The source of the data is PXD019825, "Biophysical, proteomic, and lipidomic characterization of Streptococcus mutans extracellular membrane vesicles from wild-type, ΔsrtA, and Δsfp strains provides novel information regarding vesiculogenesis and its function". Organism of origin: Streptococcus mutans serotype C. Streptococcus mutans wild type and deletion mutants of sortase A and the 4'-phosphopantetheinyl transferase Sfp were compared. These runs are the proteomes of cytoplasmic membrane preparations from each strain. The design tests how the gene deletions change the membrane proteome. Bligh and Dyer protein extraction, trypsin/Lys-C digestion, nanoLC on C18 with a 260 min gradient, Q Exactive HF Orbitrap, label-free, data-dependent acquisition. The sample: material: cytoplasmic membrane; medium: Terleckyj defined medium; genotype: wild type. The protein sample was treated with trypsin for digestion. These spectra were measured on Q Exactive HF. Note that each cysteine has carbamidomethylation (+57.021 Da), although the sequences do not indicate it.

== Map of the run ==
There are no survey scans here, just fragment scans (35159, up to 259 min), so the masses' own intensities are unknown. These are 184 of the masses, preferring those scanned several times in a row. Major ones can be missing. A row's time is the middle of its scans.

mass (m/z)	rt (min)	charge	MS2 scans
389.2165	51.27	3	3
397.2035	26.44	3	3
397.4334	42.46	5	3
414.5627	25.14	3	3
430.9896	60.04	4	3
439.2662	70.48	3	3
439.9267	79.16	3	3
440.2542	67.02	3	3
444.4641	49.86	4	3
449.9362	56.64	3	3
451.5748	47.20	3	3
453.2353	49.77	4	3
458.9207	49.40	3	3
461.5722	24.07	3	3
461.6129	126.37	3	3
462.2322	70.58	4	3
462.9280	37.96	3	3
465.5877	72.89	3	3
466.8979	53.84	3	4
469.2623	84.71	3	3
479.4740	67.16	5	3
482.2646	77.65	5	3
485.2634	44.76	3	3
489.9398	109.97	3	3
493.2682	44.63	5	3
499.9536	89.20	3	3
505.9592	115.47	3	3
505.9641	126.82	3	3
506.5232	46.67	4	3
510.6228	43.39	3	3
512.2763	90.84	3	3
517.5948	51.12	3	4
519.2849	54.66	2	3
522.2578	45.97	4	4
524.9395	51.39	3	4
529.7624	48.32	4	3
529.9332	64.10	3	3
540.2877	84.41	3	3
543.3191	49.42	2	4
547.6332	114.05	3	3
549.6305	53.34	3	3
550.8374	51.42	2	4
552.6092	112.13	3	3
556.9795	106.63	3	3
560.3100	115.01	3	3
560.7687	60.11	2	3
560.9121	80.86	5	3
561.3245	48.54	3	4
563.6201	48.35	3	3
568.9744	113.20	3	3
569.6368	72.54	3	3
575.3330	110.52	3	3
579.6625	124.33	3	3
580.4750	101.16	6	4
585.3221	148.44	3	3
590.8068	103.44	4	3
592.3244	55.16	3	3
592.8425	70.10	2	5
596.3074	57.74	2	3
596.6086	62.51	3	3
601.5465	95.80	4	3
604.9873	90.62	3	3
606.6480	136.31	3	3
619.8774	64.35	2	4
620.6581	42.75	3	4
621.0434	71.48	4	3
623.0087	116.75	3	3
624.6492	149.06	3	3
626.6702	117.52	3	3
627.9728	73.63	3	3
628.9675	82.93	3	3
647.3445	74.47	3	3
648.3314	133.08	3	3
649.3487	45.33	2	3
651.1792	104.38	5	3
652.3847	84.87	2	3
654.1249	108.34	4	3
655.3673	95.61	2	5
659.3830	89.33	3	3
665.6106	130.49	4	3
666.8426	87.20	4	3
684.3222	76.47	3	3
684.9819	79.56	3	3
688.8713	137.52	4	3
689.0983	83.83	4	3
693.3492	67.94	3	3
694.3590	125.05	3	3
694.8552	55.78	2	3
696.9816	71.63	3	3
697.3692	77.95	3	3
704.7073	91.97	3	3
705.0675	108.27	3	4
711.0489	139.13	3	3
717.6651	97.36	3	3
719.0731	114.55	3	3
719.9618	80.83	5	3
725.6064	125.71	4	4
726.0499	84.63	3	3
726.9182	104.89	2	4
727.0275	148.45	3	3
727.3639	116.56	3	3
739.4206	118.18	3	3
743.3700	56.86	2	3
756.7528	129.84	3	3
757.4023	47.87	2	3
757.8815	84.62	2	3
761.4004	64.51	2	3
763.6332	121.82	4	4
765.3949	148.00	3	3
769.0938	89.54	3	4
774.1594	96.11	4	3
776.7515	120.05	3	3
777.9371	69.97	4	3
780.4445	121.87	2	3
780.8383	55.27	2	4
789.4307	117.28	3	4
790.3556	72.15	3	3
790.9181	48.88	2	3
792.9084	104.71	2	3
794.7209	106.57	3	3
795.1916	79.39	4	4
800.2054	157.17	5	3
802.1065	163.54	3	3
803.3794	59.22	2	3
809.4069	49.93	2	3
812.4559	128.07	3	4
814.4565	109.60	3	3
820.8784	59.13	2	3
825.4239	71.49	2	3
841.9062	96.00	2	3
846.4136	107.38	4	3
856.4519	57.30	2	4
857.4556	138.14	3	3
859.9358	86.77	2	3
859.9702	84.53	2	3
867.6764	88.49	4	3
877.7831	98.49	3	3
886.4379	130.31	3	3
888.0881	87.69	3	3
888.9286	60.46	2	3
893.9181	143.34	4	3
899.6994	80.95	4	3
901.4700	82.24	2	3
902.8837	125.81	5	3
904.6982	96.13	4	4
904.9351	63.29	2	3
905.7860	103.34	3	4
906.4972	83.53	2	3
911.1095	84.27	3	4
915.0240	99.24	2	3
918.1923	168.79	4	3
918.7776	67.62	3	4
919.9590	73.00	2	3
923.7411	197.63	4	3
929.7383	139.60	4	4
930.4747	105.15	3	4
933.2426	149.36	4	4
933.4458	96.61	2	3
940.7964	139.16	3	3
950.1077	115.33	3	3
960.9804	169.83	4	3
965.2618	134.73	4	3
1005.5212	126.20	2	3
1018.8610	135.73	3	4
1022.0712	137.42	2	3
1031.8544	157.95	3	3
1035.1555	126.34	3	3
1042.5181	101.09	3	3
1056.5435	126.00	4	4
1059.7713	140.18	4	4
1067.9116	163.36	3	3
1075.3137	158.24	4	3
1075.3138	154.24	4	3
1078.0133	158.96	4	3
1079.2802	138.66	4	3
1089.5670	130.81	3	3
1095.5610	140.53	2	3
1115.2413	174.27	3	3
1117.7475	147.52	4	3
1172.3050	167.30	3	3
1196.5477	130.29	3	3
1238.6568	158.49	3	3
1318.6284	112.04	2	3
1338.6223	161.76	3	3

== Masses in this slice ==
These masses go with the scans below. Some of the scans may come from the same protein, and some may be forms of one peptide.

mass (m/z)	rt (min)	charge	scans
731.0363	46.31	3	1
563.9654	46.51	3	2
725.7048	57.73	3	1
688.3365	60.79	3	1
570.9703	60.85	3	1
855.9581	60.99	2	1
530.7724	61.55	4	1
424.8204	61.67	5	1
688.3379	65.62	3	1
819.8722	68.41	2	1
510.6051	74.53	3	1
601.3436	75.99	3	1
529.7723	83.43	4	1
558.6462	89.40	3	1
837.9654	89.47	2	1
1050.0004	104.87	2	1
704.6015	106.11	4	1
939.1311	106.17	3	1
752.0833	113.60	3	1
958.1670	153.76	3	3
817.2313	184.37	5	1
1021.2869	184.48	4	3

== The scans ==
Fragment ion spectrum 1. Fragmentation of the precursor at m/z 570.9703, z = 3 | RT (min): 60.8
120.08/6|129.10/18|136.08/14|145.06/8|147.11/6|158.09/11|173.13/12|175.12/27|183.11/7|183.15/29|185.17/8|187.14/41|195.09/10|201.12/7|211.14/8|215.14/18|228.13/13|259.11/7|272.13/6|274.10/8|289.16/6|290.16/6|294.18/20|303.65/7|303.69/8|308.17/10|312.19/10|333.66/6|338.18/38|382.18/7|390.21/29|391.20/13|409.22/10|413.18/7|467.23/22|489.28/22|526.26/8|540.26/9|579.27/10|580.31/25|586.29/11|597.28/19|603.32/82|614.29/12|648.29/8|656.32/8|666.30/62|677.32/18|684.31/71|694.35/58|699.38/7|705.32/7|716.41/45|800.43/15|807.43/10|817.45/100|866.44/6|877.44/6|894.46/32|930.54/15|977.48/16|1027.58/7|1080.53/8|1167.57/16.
What each peak is: 145.06 is internal-GS, 158.09 is y1-17, 173.13 is internal-VT-28, 175.12 is y1, 183.11 is internal-VT-18, 183.15 is internal-PI-28, 187.14 is internal-LT-28, 195.09 is b2, 201.12 is internal-VT, 211.14 is internal-PI, 215.14 is internal-LT, 228.13 is internal-LN, 272.13 is y2-17, 289.16 is y2, 290.16 is b3-18, 294.18 is internal-PIT-18, 308.17 is b3, 312.19 is internal-PIT, 333.66 is b7-18(2+), 382.18 is b8-18(2+), 390.21 is y3, 409.22 is b4, 489.28 is y4, 540.26 is b5, 579.27 is b6-18, 586.29 is y5-17, 597.28 is b6, 603.32 is y5, 656.32 is a7, 666.30 is b7-18, 684.31 is b7, 699.38 is y6-17, 716.41 is y6, 800.43 is y7-17, 817.45 is y7, 894.46 is b9, 930.54 is y8, 977.48 is b10-18, 1027.58 is y9
ID: HGLTMGSPITLNVTNR
Chance of being right: 99%
Alternative assignments: none

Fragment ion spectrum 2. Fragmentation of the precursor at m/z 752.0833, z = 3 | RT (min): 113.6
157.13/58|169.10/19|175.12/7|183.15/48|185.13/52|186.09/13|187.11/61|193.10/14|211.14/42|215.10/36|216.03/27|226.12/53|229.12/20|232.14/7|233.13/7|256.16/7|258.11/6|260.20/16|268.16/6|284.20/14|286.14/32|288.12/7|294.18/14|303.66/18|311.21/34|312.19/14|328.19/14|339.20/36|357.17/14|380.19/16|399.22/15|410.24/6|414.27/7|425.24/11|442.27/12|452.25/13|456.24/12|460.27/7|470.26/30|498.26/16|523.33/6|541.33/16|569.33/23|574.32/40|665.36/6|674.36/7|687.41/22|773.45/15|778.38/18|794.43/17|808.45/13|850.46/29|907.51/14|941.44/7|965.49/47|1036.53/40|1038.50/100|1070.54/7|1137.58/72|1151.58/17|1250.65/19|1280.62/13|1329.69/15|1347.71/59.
What each peak is: 157.13 is a2, 169.10 is internal-PA, 183.15 is internal-LP-28, 185.13 is b2, 186.09 is internal-NA, 211.14 is internal-LP, 226.12 is internal-PAG, 229.12 is internal-VE, 260.20 is y2, 268.16 is internal-VPA, 284.20 is b3, 286.14 is internal-VEG, 288.12 is internal-TAD, 294.18 is internal-PLT-18, 312.19 is internal-PLT, 339.20 is internal-PAGL, 399.22 is internal-IVEG, 442.27 is y4-18, 452.25 is b5-18, 460.27 is y4, 470.26 is b5, 498.26 is internal-PLTAD, 541.33 is a6, 569.33 is b6, 574.32 is y5, 665.36 is y12-18(2+), 674.36 is y12(2+), 794.43 is b9, 850.46 is y7, 965.49 is y8, 1036.53 is y9, 1137.58 is y10, 1250.65 is y11, 1329.69 is y12-18, 1347.71 is y12
ID: AIVEGVPAGLPLTADYINAELK
Chance of being right: 99%
Alternative assignments: none

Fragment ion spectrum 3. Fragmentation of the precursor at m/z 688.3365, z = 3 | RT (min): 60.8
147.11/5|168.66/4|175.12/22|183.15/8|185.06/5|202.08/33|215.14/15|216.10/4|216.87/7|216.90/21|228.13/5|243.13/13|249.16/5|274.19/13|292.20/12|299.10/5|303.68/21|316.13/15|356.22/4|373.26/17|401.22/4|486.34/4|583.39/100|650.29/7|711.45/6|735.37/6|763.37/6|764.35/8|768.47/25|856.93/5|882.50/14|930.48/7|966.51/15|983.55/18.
What each peak is: 175.12 is y1, 185.06 is b2-17, 202.08 is b2, 216.10 is internal-TN, 228.13 is internal-NL, 274.19 is y2, 292.20 is y5(2+), 299.10 is b3-17, 316.13 is b3, 373.26 is y3, 486.34 is y4, 583.39 is y5, 711.45 is y6, 768.47 is y7, 882.50 is y8, 983.55 is y9
ID: SNNLGGFEGGM(+15.99)TNGQPIVVR
Chance of being right: 99%
Alternative assignments: none

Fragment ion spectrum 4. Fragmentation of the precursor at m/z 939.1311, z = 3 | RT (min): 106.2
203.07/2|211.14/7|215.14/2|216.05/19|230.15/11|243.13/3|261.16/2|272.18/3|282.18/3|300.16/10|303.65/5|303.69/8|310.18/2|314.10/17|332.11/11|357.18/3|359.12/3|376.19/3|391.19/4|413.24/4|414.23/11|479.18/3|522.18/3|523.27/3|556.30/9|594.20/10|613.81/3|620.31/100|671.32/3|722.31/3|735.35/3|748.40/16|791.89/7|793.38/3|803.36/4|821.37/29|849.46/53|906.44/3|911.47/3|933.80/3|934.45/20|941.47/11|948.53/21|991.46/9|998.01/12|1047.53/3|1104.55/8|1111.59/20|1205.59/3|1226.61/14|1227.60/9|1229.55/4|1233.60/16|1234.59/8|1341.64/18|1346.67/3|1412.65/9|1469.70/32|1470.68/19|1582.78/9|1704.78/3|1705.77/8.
What each peak is: 203.07 is b2, 215.14 is internal-LE-28, 230.15 is internal-TK, 243.13 is internal-LE, 300.16 is internal-GLE, 314.10 is b3-18, 332.11 is b3, 357.18 is internal-IGAD, 359.12 is internal-GADD, 376.19 is y3, 391.19 is internal-FDK, 413.24 is internal-IGLE, 479.18 is b4, 523.27 is y4, 556.30 is y9(2+), 594.20 is b5, 613.81 is y10(2+), 620.31 is y5, 671.32 is y11(2+), 722.31 is b6, 735.35 is y13(2+), 748.40 is y6, 791.89 is y14(2+), 803.36 is b7-18, 821.37 is b7, 849.46 is y7, 934.45 is b8, 941.47 is y17(2+), 948.53 is y8, 991.46 is b9, 998.01 is y18(2+), 1047.53 is y19(2+), 1104.55 is b10, 1111.59 is y9, 1226.61 is y10, 1233.60 is b11, 1341.64 is y11, 1346.67 is b12, 1412.65 is y12, 1469.70 is y13, 1582.78 is y14, 1704.78 is b16
ID: DSEFDKVIGLEIGADDYVTKPFSNR
Chance of being right: 99%
Alternative assignments: none

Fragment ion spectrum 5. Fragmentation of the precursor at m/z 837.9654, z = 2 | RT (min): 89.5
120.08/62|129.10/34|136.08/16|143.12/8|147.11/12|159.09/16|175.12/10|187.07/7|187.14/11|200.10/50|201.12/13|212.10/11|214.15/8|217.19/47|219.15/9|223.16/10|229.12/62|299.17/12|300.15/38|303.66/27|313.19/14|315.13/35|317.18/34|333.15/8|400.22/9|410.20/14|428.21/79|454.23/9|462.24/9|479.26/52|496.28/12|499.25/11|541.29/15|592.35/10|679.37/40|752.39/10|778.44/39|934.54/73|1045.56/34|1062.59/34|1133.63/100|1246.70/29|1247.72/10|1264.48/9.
What each peak is: 120.08 is imm(F), 129.10 is y1-18, 147.11 is y1, 187.07 is internal-DA, 200.10 is internal-AQ, 201.12 is a2, 229.12 is b2, 299.17 is internal-INA, 300.15 is b3, 313.19 is internal-AQI, 315.13 is internal-DAQ, 400.22 is a4, 410.20 is b4-18, 428.21 is b4, 462.24 is y4-17, 479.26 is y4, 541.29 is b5, 592.35 is y5, 679.37 is y6, 778.44 is y7, 934.54 is y9, 1045.56 is y10-17, 1062.59 is y10, 1133.63 is y11, 1246.70 is y12
ID: LDAQIAQGVVSINAFK at M+1
Chance of being right: 99%
Alternative assignments: none

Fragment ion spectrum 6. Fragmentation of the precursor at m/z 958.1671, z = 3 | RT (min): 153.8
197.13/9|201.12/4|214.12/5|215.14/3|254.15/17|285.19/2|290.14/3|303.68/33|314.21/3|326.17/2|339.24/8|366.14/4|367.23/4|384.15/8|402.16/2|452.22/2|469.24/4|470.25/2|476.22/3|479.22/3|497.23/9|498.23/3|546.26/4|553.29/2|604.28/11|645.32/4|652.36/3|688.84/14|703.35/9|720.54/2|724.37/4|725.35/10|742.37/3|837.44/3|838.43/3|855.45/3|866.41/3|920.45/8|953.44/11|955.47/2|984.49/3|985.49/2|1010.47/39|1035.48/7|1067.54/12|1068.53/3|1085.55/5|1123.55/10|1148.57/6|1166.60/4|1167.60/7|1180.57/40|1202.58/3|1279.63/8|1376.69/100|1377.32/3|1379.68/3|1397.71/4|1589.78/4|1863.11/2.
What each peak is: 197.13 is internal-VP, 201.12 is internal-TV, 214.12 is internal-VGG, 215.14 is internal-TI, 254.15 is internal-GVP, 290.14 is y2, 367.23 is internal-PVGL, 384.15 is b4-18, 402.16 is b4, 476.22 is y3, 497.23 is b5-18, 604.28 is y4, 688.84 is y12(2+), 703.35 is y5, 724.37 is b8-18, 725.35 is b8-17, 742.37 is b8, 837.44 is b9-18, 838.43 is b9-17, 855.45 is b9, 866.41 is y6, 953.44 is y7, 984.49 is b10, 1010.47 is y8, 1067.54 is b11-18, 1085.55 is b11, 1123.55 is y9, 1166.60 is b12-18, 1167.60 is b12-17, 1180.57 is y10, 1279.63 is y11, 1376.69 is y12, 1397.71 is b15, 1589.78 is y15
ID: EGNTIGGIIETVVGGVPVGLGSYVQWDR
Chance of being right: 99%
Alternative assignments: none

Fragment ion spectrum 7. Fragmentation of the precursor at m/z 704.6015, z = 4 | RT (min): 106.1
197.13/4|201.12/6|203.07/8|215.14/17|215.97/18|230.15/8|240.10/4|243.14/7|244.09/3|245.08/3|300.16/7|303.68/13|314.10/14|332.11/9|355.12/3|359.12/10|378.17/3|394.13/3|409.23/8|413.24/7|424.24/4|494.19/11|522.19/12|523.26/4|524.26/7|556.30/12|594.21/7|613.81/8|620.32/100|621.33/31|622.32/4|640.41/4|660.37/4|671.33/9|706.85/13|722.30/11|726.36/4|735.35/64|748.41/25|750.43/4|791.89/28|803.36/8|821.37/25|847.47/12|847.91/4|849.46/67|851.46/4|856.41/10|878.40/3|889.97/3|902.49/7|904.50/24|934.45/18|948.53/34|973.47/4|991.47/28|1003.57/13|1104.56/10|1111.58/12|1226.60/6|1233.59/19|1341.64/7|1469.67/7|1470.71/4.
Same neutral mass as scan 4, at another charge and at about the same time. Recurring here: that scan's y9, y9(2+), y10, y10(2+), y11, y11(2+), y13(2+) and y14(2+).
What each peak is: 201.12 is internal-VT, 203.07 is b2, 215.14 is internal-LE-28, 230.15 is internal-TK, 243.14 is internal-LE, 244.09 is internal-GAD, 300.16 is internal-GLE, 314.10 is b3-18, 332.11 is b3, 359.12 is internal-GADD, 378.17 is internal-DYV, 394.13 is internal-DDY, 413.24 is internal-IGLE, 523.26 is y4, 556.30 is y9(2+), 594.21 is b5, 613.81 is y10(2+), 620.32 is y5, 671.33 is y11(2+), 706.85 is y12(2+), 722.30 is b6, 726.36 is y13-18(2+), 735.35 is y13(2+), 748.41 is y6, 791.89 is y14(2+), 803.36 is b7-18, 821.37 is b7, 847.91 is y15-17(2+), 849.46 is y7, 856.41 is y15(2+), 934.45 is b8, 948.53 is y8, 973.47 is b9-18, 991.47 is b9, 1104.56 is b10, 1111.58 is y9, 1226.60 is y10, 1233.59 is b11, 1341.64 is y11
ID: DSEFDKVIGLEIGADDYVTKPFSNR
Chance of being right: 99%
Alternative assignments: none

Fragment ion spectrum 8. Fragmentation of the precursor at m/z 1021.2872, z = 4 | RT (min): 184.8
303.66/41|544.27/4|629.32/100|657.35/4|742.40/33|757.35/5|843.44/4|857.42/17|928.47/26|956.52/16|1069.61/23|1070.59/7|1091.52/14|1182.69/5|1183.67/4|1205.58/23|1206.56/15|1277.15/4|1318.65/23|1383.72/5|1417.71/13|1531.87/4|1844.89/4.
What each peak is: 544.27 is internal-PEFGL, 629.32 is y5, 742.40 is y6, 843.44 is b8, 857.42 is y7, 928.47 is y8, 956.52 is b9, 1069.61 is b10, 1091.52 is y9, 1182.69 is b11, 1205.58 is y10, 1318.65 is y11, 1417.71 is y12, 1844.89 is y16
ID: GVQKPEFGLILGSGLGELAEEIENALVLNYADIPNWGR
Chance of being right: 90%
Alternative assignments: none

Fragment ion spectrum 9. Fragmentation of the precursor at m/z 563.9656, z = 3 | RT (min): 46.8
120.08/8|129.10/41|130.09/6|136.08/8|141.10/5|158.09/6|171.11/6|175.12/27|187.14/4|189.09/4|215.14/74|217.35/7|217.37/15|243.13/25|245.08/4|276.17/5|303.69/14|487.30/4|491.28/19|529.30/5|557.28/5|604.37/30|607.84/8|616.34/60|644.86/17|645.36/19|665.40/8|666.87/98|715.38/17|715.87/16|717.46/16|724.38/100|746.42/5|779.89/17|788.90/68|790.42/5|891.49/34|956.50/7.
What each peak is: 136.08 is imm(Y), 158.09 is y1-17, 175.12 is y1, 215.14 is a2, 243.13 is b2, 245.08 is internal-ED, 276.17 is y2, 607.84 is y10-17(2+), 616.34 is y10(2+), 665.40 is y5, 666.87 is y11(2+), 715.38 is y12-18(2+), 715.87 is y12-17(2+), 724.38 is y12(2+), 779.89 is y13-18(2+), 788.90 is y13(2+), 891.49 is y7
ID: IEDTPSRPEYILTR
Chance of being right: 99%
Alternative assignments: none

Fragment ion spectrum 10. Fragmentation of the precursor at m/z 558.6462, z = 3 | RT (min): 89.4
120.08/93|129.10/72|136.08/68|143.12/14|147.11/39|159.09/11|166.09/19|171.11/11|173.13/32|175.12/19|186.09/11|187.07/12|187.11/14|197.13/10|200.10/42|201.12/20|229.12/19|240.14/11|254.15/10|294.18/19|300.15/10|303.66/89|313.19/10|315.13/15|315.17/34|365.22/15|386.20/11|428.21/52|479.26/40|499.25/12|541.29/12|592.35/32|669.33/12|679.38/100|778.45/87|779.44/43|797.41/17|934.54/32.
What each peak is: 120.08 is imm(F), 129.10 is y1-18, 147.11 is y1, 186.09 is internal-QG, 187.07 is internal-DA, 187.11 is internal-VS, 200.10 is internal-AQ, 201.12 is a2, 229.12 is b2, 240.14 is y4(2+), 294.18 is y2, 300.15 is b3, 313.19 is internal-AQI, 315.13 is internal-DAQ, 315.17 is internal-SIN, 365.22 is y3, 386.20 is internal-SINA, 428.21 is b4, 479.26 is y4, 541.29 is b5, 592.35 is y5, 679.38 is y6, 778.45 is y7, 797.41 is b8, 934.54 is y9
ID: LDAQIAQGVVSINAFK
Chance of being right: 99%
Alternative assignments: none

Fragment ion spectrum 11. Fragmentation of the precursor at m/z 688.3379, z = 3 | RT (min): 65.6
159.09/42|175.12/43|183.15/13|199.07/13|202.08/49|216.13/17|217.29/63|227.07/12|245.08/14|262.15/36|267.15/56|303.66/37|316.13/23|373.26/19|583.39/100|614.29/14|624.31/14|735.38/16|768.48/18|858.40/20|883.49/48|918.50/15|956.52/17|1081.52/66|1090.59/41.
The same precursor as scan 3, but 5 min later. Shared peaks include that scan's b2, b3, y1, y3, y5 and y7.
What each peak is: 175.12 is y1, 202.08 is b2, 316.13 is b3, 373.26 is y3, 583.39 is y5, 768.48 is y7
ID: SNNLGGFEGGM(+15.99)TNGQPIVVR
Chance of being right: 90%
Alternative assignments: none

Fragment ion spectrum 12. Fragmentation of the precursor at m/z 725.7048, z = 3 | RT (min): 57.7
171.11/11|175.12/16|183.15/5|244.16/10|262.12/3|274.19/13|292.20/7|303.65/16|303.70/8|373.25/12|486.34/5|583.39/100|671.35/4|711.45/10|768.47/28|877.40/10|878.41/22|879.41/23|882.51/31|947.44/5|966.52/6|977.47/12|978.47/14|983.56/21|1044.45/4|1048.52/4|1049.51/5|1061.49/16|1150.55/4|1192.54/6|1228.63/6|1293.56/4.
Against scan 11, this peptide measures about 112.10 Da heavier. Shared peaks include scan 11's y1, y3, y5 and y7.
What each peak is: 171.11 is internal-LG, 175.12 is y1, 262.12 is internal-GGF, 274.19 is y2, 292.20 is y5(2+), 373.25 is y3, 486.34 is y4, 583.39 is y5, 671.35 is b7, 711.45 is y6, 768.47 is y7, 882.51 is y8, 966.52 is y9-17, 983.56 is y9, 1061.49 is b11, 1192.54 is b12, 1228.63 is y12
ID: KSNNLGGFEGGMTNGQPIVVR
Chance of being right: 99%
Alternative assignments: none

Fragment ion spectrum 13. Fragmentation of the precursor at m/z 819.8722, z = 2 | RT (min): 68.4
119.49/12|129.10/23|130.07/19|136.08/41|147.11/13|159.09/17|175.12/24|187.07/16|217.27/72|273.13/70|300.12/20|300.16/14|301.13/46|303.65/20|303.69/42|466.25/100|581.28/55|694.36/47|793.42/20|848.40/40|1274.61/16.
What each peak is: 129.10 is y1-18, 147.11 is y1, 159.09 is imm(W), 273.13 is a2, 301.13 is b2, 848.40 is y8, 1274.61 is y12-64
ID: NWTEIM(+15.99)SAADIEDK
Chance of being right: 60%
Alternative assignments: none of these 40%
Likely interfering peptide: EGLM(+15.99)TTIHAYTGDQMVLDGPHR, charge 3, m/z 820.05; its peaks: 175.12 is y1, 187.07 is b2, 300.16 is b3, 466.25 is y4, 581.28 is y5, 694.36 is y6

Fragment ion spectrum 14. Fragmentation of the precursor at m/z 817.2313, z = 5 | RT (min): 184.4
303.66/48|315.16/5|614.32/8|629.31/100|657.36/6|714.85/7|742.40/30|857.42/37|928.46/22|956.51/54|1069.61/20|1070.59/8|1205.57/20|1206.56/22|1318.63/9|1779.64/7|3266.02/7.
The same neutral mass as scan 8, in a different charge state and at about the same time. Recurring here: that scan's b9, b10, y5, y6, y7, y8, y10 and y11.
What each peak is: 315.16 is y5(2+), 629.31 is y5, 657.36 is internal-PEFGLI, 742.40 is y6, 857.42 is y7, 928.46 is y8, 956.51 is b9, 1069.61 is b10, 1205.57 is y10, 1206.56 is y10 M+1, 1318.63 is y11
ID: GVQKPEFGLILGSGLGELAEEIENALVLNYADIPNWGR
Chance of being right: 60%
Alternative assignments: none of these 40%

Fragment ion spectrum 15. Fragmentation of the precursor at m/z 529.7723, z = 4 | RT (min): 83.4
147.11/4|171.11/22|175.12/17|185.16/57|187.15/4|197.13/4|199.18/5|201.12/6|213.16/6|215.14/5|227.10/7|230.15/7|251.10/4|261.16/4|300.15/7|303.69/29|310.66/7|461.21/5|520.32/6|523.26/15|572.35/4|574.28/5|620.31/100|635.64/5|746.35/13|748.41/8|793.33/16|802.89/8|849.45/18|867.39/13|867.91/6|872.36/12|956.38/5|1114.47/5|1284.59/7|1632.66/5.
Relative to scan 4, this peptide measures about 699.31 Da lighter. The peaks in common include that scan's y4, y5, y6 and y7.
What each peak is: 171.11 is internal-IG, 175.12 is y1, 185.16 is a2, 201.12 is internal-VT, 213.16 is b2, 230.15 is internal-TK, 300.15 is internal-GLE, 310.66 is y5(2+), 523.26 is y4, 620.31 is y5, 746.35 is y13(2+), 748.41 is y6, 802.89 is y14(2+), 849.45 is y7, 867.39 is y15(2+)
ID: VIGLEIGADDYVTKPFSNR with a sodium ion in place of a proton (+21.982 Da) (unlocalised)
Chance of being right: 90%
Alternative assignments: none

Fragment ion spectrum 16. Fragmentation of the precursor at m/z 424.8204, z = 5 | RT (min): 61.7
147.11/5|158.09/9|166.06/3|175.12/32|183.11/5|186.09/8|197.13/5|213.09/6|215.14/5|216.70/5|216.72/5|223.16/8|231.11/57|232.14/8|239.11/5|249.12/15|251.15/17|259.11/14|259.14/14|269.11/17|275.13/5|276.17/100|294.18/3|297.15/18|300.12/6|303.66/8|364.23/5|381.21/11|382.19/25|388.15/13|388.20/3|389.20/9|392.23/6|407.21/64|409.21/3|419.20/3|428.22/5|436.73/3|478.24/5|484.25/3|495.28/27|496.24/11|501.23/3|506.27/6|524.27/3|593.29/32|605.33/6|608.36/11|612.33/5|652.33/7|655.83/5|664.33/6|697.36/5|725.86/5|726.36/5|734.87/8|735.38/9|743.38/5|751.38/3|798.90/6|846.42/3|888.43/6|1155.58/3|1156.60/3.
What each peak is: 158.09 is y1-17, 175.12 is y1, 223.16 is internal-LH-28, 239.11 is internal-TH, 249.12 is a2, 251.15 is internal-LH, 259.11 is b2-18, 259.14 is y2-17, 275.13 is internal-HH, 276.17 is y2, 364.23 is internal-LLH, 388.15 is b3-18, 389.20 is y3-18, 407.21 is y3, 501.23 is b4-18, 506.27 is y4, 655.83 is b11-18(2+), 734.87 is b13-18(2+), 751.38 is b6-18, 798.90 is b14-18(2+), 888.43 is b7-18
ID: EFELLHHLATHTGQVMTR
Chance of being right: 60%
Alternative assignments: none of these 40%

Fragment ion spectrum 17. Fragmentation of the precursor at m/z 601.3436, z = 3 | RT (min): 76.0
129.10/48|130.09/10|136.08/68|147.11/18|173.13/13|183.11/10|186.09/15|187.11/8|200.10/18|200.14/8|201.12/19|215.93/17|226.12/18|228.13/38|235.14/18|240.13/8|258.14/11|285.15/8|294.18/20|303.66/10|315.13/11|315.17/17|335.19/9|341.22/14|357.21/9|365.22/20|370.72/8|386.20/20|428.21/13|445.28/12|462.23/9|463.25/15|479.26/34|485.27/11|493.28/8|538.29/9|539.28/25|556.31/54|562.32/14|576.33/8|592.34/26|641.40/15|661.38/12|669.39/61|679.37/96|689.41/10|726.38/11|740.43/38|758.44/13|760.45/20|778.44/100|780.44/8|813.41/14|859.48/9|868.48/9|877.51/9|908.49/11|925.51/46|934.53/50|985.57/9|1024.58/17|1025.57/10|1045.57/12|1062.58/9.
Relative to scan 10, this peptide measures about 128.09 Da heavier. The peaks in common include that scan's y2, y3, y4, y4(2+), y5, y6, y7 and y9. Shifted by that mass: scan 10's b2 to 357.21 (b3 here), b4 to 556.31 (b5 here), b5 to 669.39 (b6 here), b8 to 925.51 (b9 here).
What each peak is: 129.10 is y1-18, 130.09 is y1-17, 147.11 is y1, 173.13 is internal-SI-28, 183.11 is y3(2+), 186.09 is internal-QG, 187.11 is internal-VS, 200.10 is internal-AQ, 200.14 is internal-IN-28, 201.12 is internal-SI, 228.13 is internal-IN, 240.13 is y4(2+), 285.15 is internal-QGV, 294.18 is y2, 315.13 is internal-DAQ, 315.17 is internal-SIN, 357.21 is b3, 365.22 is y3, 370.72 is b7(2+), 386.20 is internal-SINA, 428.21 is internal-LDAQ, 462.23 is y4-17, 463.25 is b9(2+), 479.26 is y4, 539.28 is b5-17, 556.31 is b5, 562.32 is b11(2+), 592.34 is y5, 641.40 is a6, 669.39 is b6, 679.37 is y6, 740.43 is b7, 778.44 is y7, 868.48 is b8, 877.51 is y8, 925.51 is b9, 934.53 is y9, 1024.58 is b10, 1045.57 is y10-17, 1062.58 is y10
ID: KLDAQIAQGVVSINAFK
Chance of being right: 99%
Alternative assignments: none

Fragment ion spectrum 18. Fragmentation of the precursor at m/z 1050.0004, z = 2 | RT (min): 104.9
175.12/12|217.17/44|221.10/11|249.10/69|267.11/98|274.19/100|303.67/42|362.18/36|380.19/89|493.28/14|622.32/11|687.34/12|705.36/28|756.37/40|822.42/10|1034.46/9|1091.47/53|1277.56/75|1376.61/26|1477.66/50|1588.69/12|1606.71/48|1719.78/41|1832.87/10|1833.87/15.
What each peak is: 175.12 is y1, 249.10 is b2-18, 267.11 is b2, 274.19 is y2, 362.18 is b3-18, 380.19 is b3, 493.28 is b4, 622.32 is b5, 705.36 is b6-18, 756.37 is y6, 822.42 is b7, 1034.46 is y8, 1091.47 is y9, 1277.56 is y10, 1376.61 is y11, 1477.66 is y12, 1588.69 is y13-18, 1606.71 is y13, 1719.78 is y14, 1832.87 is y15, 1833.87 is y15 M+1
ID: EHLLETVWGYDYFGDVR
Chance of being right: 99%
Alternative assignments: none

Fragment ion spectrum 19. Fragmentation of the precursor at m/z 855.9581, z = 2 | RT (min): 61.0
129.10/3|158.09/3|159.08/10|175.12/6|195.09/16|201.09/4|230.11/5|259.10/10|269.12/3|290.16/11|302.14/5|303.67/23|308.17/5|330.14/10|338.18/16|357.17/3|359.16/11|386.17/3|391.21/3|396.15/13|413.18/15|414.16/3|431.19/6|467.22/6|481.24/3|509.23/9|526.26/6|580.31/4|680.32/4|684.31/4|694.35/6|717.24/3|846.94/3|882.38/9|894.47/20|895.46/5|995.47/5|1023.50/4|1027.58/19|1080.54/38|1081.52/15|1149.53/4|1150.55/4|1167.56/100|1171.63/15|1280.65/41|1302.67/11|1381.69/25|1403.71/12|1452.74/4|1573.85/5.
The same neutral mass as scan 1, in a different charge state and at about the same time. Recurring here: scan 1's b2, b3, b7, y1 and y9.
What each peak is: 158.09 is y1-17, 175.12 is y1, 195.09 is b2, 290.16 is b3-18, 308.17 is b3, 391.21 is b4-18, 684.31 is b7, 846.94 is precursor-18(2+), 1027.58 is y9, 1171.63 is y11, 1302.67 is y12, 1403.71 is y13, 1573.85 is y15
ID: HGLTMGSPITLNVTNR
Chance of being right: 90%
Alternative assignments: none
Likely interfering peptide: GSNATISGESLNLEYR, charge 2, m/z 855.92; its peaks: 259.10 is b3, 330.14 is b4, 338.18 is y2, 431.19 is b5, 467.22 is y3, 694.35 is y5, 1023.50 is y8, 1167.56 is y10, 1280.65 is y11, 1381.69 is y12

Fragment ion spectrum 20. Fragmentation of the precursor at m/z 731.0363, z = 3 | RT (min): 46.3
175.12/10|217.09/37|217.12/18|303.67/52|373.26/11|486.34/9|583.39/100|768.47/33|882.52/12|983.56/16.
Relative to scan 12, this peptide measures about 15.99 Da heavier. The peaks in common include that scan's y1, y3, y4, y5, y7, y8 and y9.
What each peak is: 175.12 is y1, 373.26 is y3, 486.34 is y4, 583.39 is y5, 768.47 is y7, 882.52 is y8, 983.56 is y9
ID: KSNNLGGFEGGM(+15.99)TNGQPIVVR
Chance of being right: 90%
Alternative assignments: none

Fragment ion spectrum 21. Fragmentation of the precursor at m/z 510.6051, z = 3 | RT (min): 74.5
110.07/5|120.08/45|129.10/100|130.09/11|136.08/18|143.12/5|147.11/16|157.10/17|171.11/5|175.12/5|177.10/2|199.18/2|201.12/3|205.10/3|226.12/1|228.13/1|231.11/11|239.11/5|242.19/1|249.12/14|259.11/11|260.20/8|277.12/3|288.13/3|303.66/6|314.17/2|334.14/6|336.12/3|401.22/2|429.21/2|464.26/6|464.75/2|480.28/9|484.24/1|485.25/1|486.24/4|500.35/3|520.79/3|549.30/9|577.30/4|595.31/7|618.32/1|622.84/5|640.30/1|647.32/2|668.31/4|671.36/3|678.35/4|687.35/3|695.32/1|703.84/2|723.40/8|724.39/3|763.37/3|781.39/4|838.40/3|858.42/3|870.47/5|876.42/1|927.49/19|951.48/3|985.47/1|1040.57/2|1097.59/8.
What each peak is: 120.08 is imm(F), 129.10 is a2, 130.09 is y1-17, 136.08 is imm(Y), 143.12 is internal-GL-28, 147.11 is y1, 157.10 is b2, 171.11 is internal-GL, 177.10 is internal-FG-28, 205.10 is internal-FG, 228.13 is internal-GLG, 242.19 is y2-18, 249.12 is internal-EF-28, 259.11 is internal-EF-18, 260.20 is y2, 277.12 is internal-EF, 334.14 is internal-EFG, 336.12 is internal-DGY, 464.26 is y8(2+), 480.28 is y4, 520.79 is y9(2+), 549.30 is y10(2+), 577.30 is y5-18, 595.31 is y5, 622.84 is y11(2+), 678.35 is y12-18(2+), 687.35 is y12(2+), 723.40 is y6, 870.47 is y7, 927.49 is y8, 1040.57 is y9, 1097.59 is y10
ID: GVEFGLGFKDGYLK
Chance of being right: 99%
Alternative assignments: none

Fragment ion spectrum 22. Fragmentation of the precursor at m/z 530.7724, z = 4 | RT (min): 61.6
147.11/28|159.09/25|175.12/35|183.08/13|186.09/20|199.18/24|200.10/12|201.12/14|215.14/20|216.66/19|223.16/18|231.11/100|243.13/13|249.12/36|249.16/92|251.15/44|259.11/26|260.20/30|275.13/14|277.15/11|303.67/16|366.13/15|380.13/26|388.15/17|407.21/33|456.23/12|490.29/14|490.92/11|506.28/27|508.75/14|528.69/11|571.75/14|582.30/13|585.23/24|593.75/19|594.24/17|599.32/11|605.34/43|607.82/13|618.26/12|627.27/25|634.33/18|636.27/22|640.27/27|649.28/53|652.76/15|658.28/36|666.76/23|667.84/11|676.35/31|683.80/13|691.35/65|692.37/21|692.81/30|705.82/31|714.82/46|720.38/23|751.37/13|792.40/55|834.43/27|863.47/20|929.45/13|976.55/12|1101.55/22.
What each peak is: 175.12 is y1, 249.12 is a2, 259.11 is b2-18, 388.15 is b3-18, 407.21 is y3, 456.23 is y8-18(2+), 506.28 is y4, 607.82 is y11(2+), 634.33 is y5, 676.35 is y12(2+), 691.35 is y6, 751.37 is b6-18, 792.40 is y7, 1101.55 is y10
ID: EFELLHHLATHTGQVMTR
Chance of being right: 99%
Alternative assignments: none

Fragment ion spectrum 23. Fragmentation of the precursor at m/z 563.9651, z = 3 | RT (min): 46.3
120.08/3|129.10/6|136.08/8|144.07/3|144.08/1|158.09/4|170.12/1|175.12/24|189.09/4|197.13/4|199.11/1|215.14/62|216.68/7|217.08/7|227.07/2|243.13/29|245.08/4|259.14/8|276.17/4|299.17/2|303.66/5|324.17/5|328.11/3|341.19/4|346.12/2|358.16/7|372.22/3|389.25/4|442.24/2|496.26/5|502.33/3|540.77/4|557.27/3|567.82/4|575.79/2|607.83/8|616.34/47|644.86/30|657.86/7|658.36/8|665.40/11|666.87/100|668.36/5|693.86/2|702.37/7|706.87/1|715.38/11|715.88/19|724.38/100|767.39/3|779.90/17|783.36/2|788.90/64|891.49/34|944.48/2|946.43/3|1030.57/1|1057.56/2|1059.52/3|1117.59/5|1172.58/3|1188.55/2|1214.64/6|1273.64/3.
Same precursor as scan 9. The peaks in common include that scan's y1, y2, y5, y7, y10(2+), y11(2+), y12(2+) and y13(2+).
What each peak is: 136.08 is imm(Y), 158.09 is y1-17, 175.12 is y1, 189.09 is internal-DT-28, 199.11 is internal-TP, 215.14 is a2, 217.08 is internal-DT, 227.07 is internal-ED-18, 243.13 is b2, 245.08 is internal-ED, 259.14 is y2-17, 276.17 is y2, 328.11 is internal-EDT-18, 341.19 is internal-PSR, 346.12 is internal-EDT, 358.16 is b3, 372.22 is y3-17, 389.25 is y3, 442.24 is internal-TPSR, 502.33 is y4, 567.82 is y9(2+), 607.83 is y10-17(2+), 616.34 is y10(2+), 657.86 is y11-18(2+), 658.36 is y11-17(2+), 665.40 is y5, 666.87 is y11(2+), 715.38 is y12-18(2+), 715.88 is y12-18(2+) M+1, 724.38 is y12(2+), 779.90 is y13-18(2+), 788.90 is y13(2+), 891.49 is y7, 1030.57 is y8-17, 1117.59 is y9-17, 1188.55 is b10, 1214.64 is y10-17
ID: IEDTPSRPEYILTR
Chance of being right: 99%
Alternative assignments: none

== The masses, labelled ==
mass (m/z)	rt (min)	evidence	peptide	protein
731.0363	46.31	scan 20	KSNNLGGFEGGM(+15.99)TNGQPIVVR	aroC
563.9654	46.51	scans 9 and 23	IEDTPSRPEYILTR	covR
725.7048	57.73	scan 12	KSNNLGGFEGGMTNGQPIVVR	aroC
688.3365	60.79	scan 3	SNNLGGFEGGM(+15.99)TNGQPIVVR	aroC
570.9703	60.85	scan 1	HGLTMGSPITLNVTNR	aroC
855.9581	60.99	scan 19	HGLTMGSPITLNVTNR	aroC
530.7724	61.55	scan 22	EFELLHHLATHTGQVMTR	covR
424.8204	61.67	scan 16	EFELLHHLATHTGQVMTR (uncertain)	covR, if the peptide is right
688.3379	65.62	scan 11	SNNLGGFEGGM(+15.99)TNGQPIVVR	aroC
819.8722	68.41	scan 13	NWTEIM(+15.99)SAADIEDK (uncertain)	aroC, if the peptide is right
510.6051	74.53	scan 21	GVEFGLGFKDGYLK	aroC
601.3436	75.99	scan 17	KLDAQIAQGVVSINAFK	aroC
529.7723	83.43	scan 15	VIGLEIGADDYVTKPFSNR and a sodium ion in place of a proton (+21.982 Da), position not fixed by the fragments	covR
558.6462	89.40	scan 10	LDAQIAQGVVSINAFK	aroC
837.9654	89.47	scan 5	LDAQIAQGVVSINAFK at M+1	aroC
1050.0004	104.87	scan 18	EHLLETVWGYDYFGDVR	covR
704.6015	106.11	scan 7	DSEFDKVIGLEIGADDYVTKPFSNR	covR
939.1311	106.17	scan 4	DSEFDKVIGLEIGADDYVTKPFSNR	covR
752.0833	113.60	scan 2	AIVEGVPAGLPLTADYINAELK	a variant or close relative of aroC
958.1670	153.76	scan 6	EGNTIGGIIETVVGGVPVGLGSYVQWDR	aroC
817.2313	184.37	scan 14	GVQKPEFGLILGSGLGELAEEIENALVLNYADIPNWGR (uncertain)	Purine nucleoside phosphorylase (A0AAX1K3F8), if the peptide is right
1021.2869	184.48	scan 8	GVQKPEFGLILGSGLGELAEEIENALVLNYADIPNWGR	Purine nucleoside phosphorylase (A0AAX1K3F8)

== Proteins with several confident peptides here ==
- Scans 1, 2, 3, 5, 6, 10, 11, 12, 17, 19, 20 and 21: 8 peptides of Chorismate synthase (aroC, Q8DUW1) or of its close relatives. Scan 13 may belong here too.
- Scans 4, 7, 9, 15, 18, 22 and 23: 5 peptides of Transcriptional regulatory protein WalR (covR, Q93MY4). These scans cover residues 82-106, 164-198 and 211-224 of its 235 residues. Scan 16 may belong here too.